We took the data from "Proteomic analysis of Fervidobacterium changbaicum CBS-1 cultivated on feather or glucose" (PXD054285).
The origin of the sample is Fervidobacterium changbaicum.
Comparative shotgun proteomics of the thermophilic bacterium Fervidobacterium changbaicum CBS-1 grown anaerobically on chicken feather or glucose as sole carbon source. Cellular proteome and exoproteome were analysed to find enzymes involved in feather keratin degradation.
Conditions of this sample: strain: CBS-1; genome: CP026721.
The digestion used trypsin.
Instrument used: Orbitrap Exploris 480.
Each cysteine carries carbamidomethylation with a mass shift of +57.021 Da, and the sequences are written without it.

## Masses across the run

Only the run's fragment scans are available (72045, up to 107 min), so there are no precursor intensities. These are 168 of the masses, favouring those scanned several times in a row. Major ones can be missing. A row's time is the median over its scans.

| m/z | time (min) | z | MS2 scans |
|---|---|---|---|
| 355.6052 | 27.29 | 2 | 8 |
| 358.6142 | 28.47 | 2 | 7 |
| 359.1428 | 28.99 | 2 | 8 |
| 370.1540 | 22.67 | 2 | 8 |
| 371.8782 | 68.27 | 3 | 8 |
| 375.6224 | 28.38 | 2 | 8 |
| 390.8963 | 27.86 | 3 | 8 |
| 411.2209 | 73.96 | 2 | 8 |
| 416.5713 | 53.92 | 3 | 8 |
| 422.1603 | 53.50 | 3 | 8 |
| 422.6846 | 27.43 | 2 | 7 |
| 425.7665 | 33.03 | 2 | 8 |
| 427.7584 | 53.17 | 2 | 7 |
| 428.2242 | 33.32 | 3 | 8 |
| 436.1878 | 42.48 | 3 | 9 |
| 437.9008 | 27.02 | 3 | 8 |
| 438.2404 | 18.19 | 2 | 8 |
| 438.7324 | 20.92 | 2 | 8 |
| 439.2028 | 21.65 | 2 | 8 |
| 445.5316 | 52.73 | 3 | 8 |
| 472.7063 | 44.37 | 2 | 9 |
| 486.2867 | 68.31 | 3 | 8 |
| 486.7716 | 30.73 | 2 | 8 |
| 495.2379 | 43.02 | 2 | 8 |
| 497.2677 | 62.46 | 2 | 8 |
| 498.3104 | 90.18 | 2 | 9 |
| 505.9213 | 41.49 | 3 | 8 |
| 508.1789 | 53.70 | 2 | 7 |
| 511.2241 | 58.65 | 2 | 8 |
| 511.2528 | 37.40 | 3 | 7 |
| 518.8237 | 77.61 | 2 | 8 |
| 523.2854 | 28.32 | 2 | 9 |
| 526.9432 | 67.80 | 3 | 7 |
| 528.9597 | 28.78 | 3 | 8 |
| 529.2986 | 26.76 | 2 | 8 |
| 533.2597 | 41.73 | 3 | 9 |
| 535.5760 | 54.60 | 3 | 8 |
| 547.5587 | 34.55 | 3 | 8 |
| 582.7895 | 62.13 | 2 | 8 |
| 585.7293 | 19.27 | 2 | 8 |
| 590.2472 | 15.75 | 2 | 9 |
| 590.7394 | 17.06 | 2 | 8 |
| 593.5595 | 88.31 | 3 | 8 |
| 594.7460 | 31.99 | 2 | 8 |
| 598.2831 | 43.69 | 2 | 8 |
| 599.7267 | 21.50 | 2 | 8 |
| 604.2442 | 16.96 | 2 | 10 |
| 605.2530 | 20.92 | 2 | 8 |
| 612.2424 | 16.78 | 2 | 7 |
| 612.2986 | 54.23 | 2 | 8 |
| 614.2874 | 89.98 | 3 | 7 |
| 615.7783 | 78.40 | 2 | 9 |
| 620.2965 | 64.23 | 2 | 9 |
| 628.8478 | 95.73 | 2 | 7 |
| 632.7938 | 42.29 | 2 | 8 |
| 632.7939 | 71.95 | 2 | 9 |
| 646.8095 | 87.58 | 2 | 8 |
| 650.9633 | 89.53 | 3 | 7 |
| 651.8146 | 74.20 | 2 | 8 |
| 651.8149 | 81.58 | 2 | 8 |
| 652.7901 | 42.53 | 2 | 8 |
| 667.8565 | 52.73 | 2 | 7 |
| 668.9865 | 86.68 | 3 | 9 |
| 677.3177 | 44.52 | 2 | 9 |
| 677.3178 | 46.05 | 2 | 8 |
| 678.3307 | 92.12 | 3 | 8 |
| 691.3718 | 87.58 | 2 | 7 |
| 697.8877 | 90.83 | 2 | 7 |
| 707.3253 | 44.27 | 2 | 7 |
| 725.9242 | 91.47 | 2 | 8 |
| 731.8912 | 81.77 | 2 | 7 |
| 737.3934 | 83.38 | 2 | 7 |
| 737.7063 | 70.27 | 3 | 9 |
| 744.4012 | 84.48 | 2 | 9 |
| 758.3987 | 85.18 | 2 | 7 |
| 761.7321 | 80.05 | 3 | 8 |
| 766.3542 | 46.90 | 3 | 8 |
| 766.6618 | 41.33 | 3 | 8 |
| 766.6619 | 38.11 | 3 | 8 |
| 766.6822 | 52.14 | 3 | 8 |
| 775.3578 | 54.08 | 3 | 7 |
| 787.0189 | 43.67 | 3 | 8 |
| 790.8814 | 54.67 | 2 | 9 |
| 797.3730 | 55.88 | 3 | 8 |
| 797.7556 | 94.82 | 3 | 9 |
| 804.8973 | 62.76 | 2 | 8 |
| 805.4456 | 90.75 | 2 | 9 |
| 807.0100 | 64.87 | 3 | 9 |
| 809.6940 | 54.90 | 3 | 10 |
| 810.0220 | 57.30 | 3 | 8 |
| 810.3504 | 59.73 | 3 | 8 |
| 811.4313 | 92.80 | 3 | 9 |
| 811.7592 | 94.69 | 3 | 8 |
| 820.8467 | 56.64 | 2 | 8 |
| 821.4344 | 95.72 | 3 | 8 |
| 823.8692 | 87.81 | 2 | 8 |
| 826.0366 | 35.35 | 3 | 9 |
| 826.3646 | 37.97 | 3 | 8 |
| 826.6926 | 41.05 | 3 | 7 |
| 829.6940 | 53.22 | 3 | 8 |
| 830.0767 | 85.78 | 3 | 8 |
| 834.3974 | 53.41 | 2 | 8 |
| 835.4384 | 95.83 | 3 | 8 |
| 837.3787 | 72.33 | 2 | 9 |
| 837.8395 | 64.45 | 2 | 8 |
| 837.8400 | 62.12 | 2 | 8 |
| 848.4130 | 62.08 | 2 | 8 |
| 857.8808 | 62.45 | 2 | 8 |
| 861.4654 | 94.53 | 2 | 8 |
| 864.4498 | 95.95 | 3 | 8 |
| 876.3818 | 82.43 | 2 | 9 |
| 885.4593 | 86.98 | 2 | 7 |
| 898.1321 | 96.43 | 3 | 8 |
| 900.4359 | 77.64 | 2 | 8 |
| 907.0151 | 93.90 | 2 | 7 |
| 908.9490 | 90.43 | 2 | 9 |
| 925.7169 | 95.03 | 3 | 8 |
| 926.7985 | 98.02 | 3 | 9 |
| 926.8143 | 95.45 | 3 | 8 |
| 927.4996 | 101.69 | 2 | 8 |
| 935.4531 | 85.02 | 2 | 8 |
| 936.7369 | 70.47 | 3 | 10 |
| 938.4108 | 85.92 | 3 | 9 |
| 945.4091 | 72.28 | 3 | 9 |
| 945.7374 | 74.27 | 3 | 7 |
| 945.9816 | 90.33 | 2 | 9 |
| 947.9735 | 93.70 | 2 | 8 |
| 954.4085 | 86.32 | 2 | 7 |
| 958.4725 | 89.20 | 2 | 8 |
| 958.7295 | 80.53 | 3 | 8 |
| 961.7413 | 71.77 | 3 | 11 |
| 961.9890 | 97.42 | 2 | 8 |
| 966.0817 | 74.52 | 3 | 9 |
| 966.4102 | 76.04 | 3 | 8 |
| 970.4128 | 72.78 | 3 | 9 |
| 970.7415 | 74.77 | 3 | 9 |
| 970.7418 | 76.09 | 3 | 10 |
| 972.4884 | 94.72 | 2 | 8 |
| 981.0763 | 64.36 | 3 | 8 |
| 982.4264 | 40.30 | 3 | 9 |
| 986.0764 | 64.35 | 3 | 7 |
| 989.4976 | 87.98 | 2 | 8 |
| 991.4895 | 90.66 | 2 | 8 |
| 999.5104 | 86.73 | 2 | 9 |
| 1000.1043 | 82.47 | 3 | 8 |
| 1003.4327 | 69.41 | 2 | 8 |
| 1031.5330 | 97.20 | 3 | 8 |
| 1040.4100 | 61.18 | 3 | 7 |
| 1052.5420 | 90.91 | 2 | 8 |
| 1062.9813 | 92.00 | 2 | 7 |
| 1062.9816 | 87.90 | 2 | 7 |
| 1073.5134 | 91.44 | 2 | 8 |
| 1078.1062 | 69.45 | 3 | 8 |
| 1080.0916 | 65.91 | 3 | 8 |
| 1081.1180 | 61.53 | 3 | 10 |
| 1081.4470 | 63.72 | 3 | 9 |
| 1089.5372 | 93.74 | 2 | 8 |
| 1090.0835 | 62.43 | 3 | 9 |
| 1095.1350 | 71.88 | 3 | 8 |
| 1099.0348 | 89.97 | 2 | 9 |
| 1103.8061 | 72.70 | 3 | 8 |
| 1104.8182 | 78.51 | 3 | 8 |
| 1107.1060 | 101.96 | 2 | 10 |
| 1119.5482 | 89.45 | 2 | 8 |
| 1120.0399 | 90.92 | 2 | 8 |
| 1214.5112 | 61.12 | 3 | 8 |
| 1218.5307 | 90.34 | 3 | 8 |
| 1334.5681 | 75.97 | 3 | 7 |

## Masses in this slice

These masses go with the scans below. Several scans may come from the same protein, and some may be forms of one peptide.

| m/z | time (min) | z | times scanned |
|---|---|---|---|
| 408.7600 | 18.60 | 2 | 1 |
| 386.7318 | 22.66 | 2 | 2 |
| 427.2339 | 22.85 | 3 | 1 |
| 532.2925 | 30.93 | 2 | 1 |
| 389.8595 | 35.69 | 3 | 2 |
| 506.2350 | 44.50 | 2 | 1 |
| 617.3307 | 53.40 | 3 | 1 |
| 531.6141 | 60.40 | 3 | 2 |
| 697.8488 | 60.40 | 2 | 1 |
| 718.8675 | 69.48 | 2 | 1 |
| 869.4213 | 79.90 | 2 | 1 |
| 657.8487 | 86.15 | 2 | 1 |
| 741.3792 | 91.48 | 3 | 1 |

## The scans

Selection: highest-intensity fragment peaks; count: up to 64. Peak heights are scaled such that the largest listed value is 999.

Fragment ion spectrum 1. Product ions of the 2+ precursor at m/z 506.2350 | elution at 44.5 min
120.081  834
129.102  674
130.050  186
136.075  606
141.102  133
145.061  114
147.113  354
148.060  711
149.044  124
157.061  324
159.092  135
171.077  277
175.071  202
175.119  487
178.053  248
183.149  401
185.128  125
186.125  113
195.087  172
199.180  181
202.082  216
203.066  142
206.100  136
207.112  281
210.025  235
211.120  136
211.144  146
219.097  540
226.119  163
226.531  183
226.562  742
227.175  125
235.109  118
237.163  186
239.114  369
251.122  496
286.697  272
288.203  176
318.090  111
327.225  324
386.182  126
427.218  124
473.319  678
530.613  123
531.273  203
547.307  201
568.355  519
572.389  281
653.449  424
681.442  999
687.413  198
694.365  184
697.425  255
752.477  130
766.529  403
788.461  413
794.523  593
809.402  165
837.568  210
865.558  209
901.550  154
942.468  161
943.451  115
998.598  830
Possible peptides:
  SDDFSEALK	low
Fragment assignments: 120.081: imm(F) | 129.102: y1-H2O | 147.113: y1 | 175.071: a2 | 203.066: b2 | 318.090: b3 | 547.307: y5 | 694.365: y6 | 809.402: y7

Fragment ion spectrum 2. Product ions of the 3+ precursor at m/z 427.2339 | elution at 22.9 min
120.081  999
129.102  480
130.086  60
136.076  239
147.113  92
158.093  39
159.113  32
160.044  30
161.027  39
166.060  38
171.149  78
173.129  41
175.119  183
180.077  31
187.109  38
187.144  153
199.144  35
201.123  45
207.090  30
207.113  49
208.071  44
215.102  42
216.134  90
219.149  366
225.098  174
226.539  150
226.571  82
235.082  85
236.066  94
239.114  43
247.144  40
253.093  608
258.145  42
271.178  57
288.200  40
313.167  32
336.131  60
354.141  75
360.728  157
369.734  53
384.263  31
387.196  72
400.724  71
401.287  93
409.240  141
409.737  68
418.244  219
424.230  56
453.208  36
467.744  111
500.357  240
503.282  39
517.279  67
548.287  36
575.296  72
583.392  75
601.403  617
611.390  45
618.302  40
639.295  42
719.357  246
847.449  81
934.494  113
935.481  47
Possible peptides:
  FVVSKSEVQEK	very high
Fragment assignments: 120.081: imm(F) | 129.102: y1-H2O | 130.086: y1-NH3 | 147.113: y1 | 219.149: a2 | 247.144: b2 | 258.145: y2-H2O | 424.230: y7 2+ | 467.744: y8 2+ | 503.282: y4 | 517.279: y9 2+ | 719.357: y6 | 847.449: y7

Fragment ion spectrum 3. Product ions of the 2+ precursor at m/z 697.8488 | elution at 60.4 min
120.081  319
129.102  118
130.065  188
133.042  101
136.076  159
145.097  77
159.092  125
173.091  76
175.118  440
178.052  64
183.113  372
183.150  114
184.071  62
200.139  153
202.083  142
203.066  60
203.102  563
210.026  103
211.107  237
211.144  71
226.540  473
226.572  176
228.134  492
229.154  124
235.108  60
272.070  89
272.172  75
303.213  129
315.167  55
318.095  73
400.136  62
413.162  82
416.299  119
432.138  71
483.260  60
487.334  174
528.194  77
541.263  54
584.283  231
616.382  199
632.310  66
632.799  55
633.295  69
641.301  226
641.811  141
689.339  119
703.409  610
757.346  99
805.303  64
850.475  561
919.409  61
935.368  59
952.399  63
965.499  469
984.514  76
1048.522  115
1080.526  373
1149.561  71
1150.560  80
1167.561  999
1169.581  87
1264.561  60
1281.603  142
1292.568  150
Possible peptides:
  LNSDDFSEALKR	very high
Fragment assignments: 120.081: imm(F) | 175.118: y1 | 184.071: int. NS-H2O | 200.139: a2 | 202.083: int. NS | 203.066: int. SD | 211.107: b2-NH3 | 228.134: b2 | 235.108: int. FS | 303.213: y2 | 315.167: b3 | 318.095: int. SDD | 413.162: b4-NH3 | 416.299: y3 | 432.138: int. NSDD | 483.260: y8 2+ | 487.334: y4 | 528.194: b5-NH3 | 584.283: y10 2+ | 616.382: y5 | 632.799: y11-NH3 2+ | 641.301: y11 2+ | 689.339: p-NH3 2+ | 703.409: y6 | 850.475: y7 | 965.499: y8 | 1080.526: y9 | 1149.561: y10-H2O | 1150.560: y10-H2O isotope | 1167.561: y10 | 1281.603: y11

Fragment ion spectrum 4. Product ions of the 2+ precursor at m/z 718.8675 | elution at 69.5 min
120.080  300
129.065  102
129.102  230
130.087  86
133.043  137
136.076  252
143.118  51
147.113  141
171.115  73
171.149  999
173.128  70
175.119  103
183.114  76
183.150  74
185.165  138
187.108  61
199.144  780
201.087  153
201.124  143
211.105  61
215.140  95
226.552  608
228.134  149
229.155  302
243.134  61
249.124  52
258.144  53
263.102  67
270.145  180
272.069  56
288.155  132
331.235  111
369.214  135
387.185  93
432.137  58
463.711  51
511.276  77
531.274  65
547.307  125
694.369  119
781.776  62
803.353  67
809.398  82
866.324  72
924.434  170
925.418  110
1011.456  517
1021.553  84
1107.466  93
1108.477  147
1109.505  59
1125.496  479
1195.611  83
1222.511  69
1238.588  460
Possible peptides:
  VVLNSDDFSEALK	very high
Fragment assignments: 120.080: imm(F) | 129.102: y1-H2O | 130.087: y1-NH3 | 147.113: y1 | 171.149: a2 | 199.144: b2 | 201.087: int. EA | 228.134: int. LN | 263.102: int. DF | 331.235: y3 | 432.137: int. NSDD | 547.307: y5 | 694.369: y6 | 809.398: y7 | 924.434: y8 | 1011.456: y9 | 1108.477: y10-NH3 | 1125.496: y10 | 1238.588: y11

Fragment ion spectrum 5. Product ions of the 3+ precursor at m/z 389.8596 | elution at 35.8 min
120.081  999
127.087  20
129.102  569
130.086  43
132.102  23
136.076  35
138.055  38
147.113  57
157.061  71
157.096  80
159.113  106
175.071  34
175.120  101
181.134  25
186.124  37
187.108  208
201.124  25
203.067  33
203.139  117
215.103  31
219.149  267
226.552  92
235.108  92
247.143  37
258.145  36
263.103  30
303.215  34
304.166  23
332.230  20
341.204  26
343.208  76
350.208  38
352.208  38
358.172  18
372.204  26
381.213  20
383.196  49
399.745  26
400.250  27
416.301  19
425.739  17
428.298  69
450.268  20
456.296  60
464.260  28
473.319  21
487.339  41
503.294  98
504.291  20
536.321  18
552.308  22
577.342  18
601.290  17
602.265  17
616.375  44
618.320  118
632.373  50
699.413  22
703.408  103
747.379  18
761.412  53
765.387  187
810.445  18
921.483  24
Against scan 3, the neutral mass is about 227.13 Da lighter. Shared peaks include scan 3's y1, y2, y3, y4, y5 and y6.
Possible peptides:
  SDDFSEALKR	very high
Fragment assignments: 120.081: imm(F) | 175.071: a2 | 175.120: y1 | 203.067: b2 | 303.215: y2 | 343.208: y6-H2O 2+ | 352.208: y6 2+ | 416.301: y3 | 425.739: y7 2+ | 487.339: y4 | 616.375: y5 | 703.408: y6

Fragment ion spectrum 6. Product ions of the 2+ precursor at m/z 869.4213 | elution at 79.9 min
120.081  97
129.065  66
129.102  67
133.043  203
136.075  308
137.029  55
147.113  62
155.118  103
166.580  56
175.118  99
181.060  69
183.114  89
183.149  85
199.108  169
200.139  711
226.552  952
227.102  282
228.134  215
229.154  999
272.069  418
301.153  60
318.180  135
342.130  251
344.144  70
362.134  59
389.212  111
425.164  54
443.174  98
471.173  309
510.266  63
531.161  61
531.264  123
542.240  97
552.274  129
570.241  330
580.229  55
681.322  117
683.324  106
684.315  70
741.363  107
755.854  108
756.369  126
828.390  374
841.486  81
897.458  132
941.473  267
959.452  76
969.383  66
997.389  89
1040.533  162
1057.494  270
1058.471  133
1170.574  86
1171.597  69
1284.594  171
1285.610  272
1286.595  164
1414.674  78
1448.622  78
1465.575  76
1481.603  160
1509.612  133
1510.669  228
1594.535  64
Possible peptides:
  NLPEDEVIFEYANGK	very high
Fragment assignments: 120.081: imm(F) | 129.102: y1-H2O | 136.075: imm(Y) | 147.113: y1 | 200.139: a2 | 228.134: b2 | 301.153: y3-NH3 | 318.180: y3 | 342.130: int. PED | 344.144: int. DEV | 389.212: y4 | 471.173: int. PEDE | 552.274: y5 | 570.241: int. PEDEV | 681.322: y6 | 683.324: int. PEDEVI | 755.854: y13 2+ | 828.390: y7 | 941.473: y8 | 1040.533: y9 | 1284.594: y11

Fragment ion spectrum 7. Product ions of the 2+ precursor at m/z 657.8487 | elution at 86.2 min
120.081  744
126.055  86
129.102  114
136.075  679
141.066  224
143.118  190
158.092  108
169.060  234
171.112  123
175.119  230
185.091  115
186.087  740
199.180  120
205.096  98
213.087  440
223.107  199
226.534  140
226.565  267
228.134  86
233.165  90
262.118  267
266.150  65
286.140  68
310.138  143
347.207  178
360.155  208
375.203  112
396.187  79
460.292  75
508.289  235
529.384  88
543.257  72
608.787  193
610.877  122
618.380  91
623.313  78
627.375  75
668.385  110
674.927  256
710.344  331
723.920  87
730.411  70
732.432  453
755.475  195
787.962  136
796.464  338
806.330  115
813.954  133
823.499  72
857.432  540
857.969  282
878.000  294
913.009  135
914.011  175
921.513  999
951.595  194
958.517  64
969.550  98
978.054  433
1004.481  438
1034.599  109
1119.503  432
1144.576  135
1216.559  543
Possible peptides:
  AVDADLIDDIVR	low
Fragment assignments: 143.118: a2 | 158.092: y1-NH3 | 171.112: b2 | 175.119: y1 | 286.140: b3 | 730.411: y6 | 958.517: y8 | 1144.576: y10

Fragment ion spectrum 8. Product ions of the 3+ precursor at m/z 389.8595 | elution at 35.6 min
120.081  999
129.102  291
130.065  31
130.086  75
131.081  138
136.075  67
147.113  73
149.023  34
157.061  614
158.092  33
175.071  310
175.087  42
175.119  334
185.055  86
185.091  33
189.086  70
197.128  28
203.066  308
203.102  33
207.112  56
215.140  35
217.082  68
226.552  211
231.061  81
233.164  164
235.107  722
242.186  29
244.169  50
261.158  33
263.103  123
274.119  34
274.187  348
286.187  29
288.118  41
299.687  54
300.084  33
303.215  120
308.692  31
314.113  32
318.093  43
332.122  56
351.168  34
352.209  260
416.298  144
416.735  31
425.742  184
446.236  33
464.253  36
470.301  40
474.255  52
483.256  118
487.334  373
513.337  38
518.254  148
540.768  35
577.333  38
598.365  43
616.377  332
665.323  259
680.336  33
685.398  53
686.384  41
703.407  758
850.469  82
The same precursor as scan 5 and at about the same time. Shared peaks include scan 5's y1, y2, y3, y4, y5, y6, y6 2+ and y7 2+.
Possible peptides:
  SDDFSEALKR	very high
Fragment assignments: 120.081: imm(F) | 158.092: y1-NH3 | 175.071: a2 | 175.119: y1 | 185.055: b2-H2O | 189.086: int. SE-CO | 203.066: b2 | 207.112: int. FS-CO | 217.082: int. SE | 231.061: int. DD | 235.107: int. FS | 242.186: int. LK | 244.169: y4 2+ | 263.103: int. DF | 286.187: y2-NH3 | 288.118: int. SEA | 299.687: y5-H2O 2+ | 300.084: b3-H2O | 303.215: y2 | 308.692: y5 2+ | 318.093: b3 | 352.209: y6 2+ | 416.298: y3 | 416.735: y7-H2O 2+ | 425.742: y7 2+ | 474.255: y8-H2O 2+ | 483.256: y8 2+ | 487.334: y4 | 540.768: y9 2+ | 598.365: y5-H2O | 616.377: y5 | 685.398: y6-H2O | 686.384: y6-NH3 | 703.407: y6 | 850.469: y7

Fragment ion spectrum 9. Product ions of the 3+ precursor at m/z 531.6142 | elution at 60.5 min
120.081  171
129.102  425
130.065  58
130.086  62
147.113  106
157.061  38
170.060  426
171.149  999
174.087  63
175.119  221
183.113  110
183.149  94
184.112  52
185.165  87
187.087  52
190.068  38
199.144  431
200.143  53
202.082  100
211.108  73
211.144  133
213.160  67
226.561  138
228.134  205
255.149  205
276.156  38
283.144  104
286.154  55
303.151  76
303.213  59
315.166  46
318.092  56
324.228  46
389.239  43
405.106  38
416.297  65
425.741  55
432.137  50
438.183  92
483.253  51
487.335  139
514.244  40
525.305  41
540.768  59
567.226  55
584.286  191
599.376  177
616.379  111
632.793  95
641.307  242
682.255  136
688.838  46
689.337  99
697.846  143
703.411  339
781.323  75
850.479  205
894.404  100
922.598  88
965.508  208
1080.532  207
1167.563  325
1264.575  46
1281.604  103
Compared with scan 4, the neutral mass is about 156.10 Da heavier. Recurring here: that scan's b2. Moved by the same mass: that scan's y1 to 303.213 (y2 here), y3 to 487.335 (y4 here), y5 to 703.411 (y6 here), y6 to 850.479 (y7 here), y7 to 965.508 (y8 here).
Possible peptides:
  VVLNSDDFSEALKR	very high
Fragment assignments: 120.081: imm(F) | 171.149: a2 | 174.087: int. NS-CO | 175.119: y1 | 185.165: int. VL-CO | 199.144: b2 | 200.143: y3-NH3 2+ | 202.082: int. NS | 213.160: int. VL | 228.134: int. LN | 303.213: y2 | 315.166: int. LNS | 318.092: int. SDD | 416.297: y3 | 425.741: y7 2+ | 432.137: int. NSDD | 483.253: y8 2+ | 487.335: y4 | 540.768: y9 2+ | 584.286: y10 2+ | 616.379: y5 | 632.793: y11-NH3 2+ | 641.307: y11 2+ | 688.838: y12-H2O 2+ | 689.337: y12-NH3 2+ | 697.846: y12 2+ | 703.411: y6 | 850.479: y7 | 965.508: y8 | 1080.532: y9 | 1167.563: y10 | 1264.575: y11-NH3 | 1281.604: y11

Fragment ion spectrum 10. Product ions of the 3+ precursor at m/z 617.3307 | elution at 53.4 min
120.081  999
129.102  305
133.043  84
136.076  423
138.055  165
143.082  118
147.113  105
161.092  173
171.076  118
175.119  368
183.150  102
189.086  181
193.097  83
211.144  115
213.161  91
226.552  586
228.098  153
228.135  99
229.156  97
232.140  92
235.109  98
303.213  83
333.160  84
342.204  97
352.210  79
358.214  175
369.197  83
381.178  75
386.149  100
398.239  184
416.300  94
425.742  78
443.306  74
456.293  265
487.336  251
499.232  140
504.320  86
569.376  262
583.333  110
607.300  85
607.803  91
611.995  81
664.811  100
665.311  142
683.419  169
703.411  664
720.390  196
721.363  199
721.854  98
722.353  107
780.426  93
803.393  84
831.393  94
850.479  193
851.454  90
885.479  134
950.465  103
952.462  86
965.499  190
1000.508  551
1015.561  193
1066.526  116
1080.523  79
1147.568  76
Against scan 9, this peptide measures about 257.15 Da heavier. The peaks in common include that scan's y2, y3, y4, y6, y7, y7 2+, y8 and y9. Shifted by that mass: that scan's b2 to 456.293 (b4 here).
Possible peptides:
  TRVVLNSDDFSEALKR	very high
Fragment assignments: 120.081: imm(F) | 175.119: y1 | 213.161: int. VL | 228.135: int. LN | 235.109: int. FS | 303.213: y2 | 352.210: y6 2+ | 416.300: y3 | 425.742: y7 2+ | 456.293: b4 | 487.336: y4 | 569.376: b5 | 683.419: b6 | 703.411: y6 | 850.479: y7 | 885.479: b8 | 965.499: y8 | 1000.508: b9 | 1080.523: y9 | 1147.568: b10
Apparently also in the isolation window: STGYLDFNTMHTLHGR (3+), giving 189.086: b2 | 232.140: y2 | 369.197: y3 | 583.333: y5 | 720.390: y6 | 1066.526: y9

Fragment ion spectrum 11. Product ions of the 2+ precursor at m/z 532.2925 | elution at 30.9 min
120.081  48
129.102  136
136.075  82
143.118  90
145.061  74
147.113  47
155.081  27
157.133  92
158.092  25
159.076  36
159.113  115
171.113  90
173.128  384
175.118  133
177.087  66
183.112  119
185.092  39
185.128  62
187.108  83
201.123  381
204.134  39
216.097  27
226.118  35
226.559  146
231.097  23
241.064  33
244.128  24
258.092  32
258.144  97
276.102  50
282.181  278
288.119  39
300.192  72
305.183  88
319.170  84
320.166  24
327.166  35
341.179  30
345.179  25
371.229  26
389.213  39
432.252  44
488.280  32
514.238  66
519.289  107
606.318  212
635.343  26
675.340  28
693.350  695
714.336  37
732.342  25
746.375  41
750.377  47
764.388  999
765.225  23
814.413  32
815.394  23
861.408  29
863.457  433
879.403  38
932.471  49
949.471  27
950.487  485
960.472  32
Possible peptides:
  ISVASSSIGSR	very high
Fragment assignments: 143.118: int. VA-CO | 145.061: int. GS | 158.092: y1-NH3 | 159.076: int. AS | 159.113: int. SV-CO | 171.113: int. VA | 173.128: a2 | 175.118: y1 | 183.112: b2-H2O | 187.108: int. SV | 201.123: b2 | 258.144: int. SVA | 282.181: b3-H2O | 300.192: b3 | 319.170: y3 | 345.179: int. SVAS | 371.229: b4 | 432.252: y4 | 519.289: y5 | 606.318: y6 | 675.340: y7-H2O | 693.350: y7 | 746.375: y8-H2O | 764.388: y8 | 863.457: y9 | 932.471: y10-H2O | 950.487: y10

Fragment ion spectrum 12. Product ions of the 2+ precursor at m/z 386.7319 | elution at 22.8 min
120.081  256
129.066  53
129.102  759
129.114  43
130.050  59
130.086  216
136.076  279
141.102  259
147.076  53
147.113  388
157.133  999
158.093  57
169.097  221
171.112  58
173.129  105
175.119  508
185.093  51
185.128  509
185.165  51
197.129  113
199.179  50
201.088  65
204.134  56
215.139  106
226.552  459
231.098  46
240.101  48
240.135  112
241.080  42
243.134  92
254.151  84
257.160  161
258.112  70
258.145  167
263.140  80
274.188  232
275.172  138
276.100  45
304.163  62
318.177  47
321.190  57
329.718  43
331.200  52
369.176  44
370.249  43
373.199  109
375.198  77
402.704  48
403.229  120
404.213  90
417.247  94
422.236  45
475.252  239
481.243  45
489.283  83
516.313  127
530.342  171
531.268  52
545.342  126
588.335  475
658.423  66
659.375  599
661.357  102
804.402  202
Possible peptides:
  LALAEQK	very high
Fragment assignments: 129.102: y1-H2O | 130.086: y1-NH3 | 147.113: y1 | 157.133: a2 | 185.128: b2 | 257.160: y2-H2O | 258.145: y2-NH3 | 275.172: y2 | 404.213: y3 | 475.252: y4 | 588.335: y5 | 659.375: y6

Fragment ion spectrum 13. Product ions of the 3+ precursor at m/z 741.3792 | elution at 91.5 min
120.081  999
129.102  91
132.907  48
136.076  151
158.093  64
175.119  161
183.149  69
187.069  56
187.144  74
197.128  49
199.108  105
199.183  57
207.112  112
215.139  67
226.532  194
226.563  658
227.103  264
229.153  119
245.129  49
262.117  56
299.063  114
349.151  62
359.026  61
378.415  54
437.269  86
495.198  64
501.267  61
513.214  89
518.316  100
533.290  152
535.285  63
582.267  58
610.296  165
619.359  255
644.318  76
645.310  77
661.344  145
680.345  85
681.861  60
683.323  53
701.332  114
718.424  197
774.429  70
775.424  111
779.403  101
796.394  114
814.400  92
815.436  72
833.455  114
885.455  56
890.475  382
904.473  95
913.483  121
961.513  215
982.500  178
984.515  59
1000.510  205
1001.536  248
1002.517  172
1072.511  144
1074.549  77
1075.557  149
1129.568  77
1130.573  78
Possible peptides:
  ITFDHSIVSFNAGDVTMIVR	very high
Fragment assignments: 120.081: imm(F) | 158.093: y1-NH3 | 175.119: y1 | 187.144: a2 | 197.128: b2-H2O | 215.139: b2 | 262.117: int. FN | 349.151: int. SFN | 518.316: y4 | 619.359: y5 | 701.332: b6 | 718.424: y6 | 796.394: b7-H2O | 815.436: y7-H2O | 833.455: y7 | 890.475: y8 | 913.483: b8 | 961.513: y9 | 982.500: b9-H2O | 1000.510: b9 | 1075.557: y10 | 1129.568: b10-H2O | 1130.573: b10-H2O isotope

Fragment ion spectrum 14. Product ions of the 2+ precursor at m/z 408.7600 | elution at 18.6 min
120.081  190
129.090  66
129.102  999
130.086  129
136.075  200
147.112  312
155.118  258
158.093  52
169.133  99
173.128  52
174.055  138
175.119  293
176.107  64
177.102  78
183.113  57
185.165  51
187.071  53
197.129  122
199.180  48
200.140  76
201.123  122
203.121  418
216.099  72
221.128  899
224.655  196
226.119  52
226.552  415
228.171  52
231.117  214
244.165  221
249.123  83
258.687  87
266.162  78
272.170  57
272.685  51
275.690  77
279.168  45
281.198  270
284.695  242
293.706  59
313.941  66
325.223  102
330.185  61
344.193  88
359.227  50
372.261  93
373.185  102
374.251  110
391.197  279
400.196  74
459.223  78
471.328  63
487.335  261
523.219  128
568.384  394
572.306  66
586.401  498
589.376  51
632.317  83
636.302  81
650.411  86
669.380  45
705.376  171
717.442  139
Possible peptides:
  VMVIAKR	very high
Fragment assignments: 158.093: y1-NH3 | 175.119: y1 | 203.121: a2 | 231.117: b2 | 293.706: y5 2+ | 330.185: b3 | 359.227: y6 2+ | 374.251: y3 | 487.335: y4 | 586.401: y5 | 717.442: y6

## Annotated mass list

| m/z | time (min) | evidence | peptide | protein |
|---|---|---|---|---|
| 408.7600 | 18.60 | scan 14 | VMVIAKR | dnaN |
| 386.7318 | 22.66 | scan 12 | LALAEQK | dnaN |
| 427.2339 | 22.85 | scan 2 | FVVSKSEVQEK | dnaN |
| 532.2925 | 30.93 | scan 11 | ISVASSSIGSR | dnaN |
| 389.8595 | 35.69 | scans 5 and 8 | SDDFSEALKR | dnaN |
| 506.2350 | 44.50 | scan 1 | SDDFSEALK (uncertain) | dnaN, if the peptide is right |
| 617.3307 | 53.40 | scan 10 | TRVVLNSDDFSEALKR | dnaN |
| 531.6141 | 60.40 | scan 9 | VVLNSDDFSEALKR | dnaN |
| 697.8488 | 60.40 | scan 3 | LNSDDFSEALKR | dnaN |
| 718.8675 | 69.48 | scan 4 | VVLNSDDFSEALK | dnaN |
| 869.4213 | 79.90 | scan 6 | NLPEDEVIFEYANGK | dnaN |
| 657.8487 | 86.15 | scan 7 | AVDADLIDDIVR (uncertain) | dnaN, if the peptide is right |
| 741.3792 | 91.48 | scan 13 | ITFDHSIVSFNAGDVTMIVR | dnaN |

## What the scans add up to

- Scans 2, 3, 4, 5, 6, 8, 9, 10, 11, 12, 13 and 14: 11 peptides of Beta sliding clamp (dnaN, A0ABX5QS69). These scans cover residues 4-25, 82-96, 178-184, 217-236 and 255-277 of its 367 residues. Scans 1 and 7 may belong here too.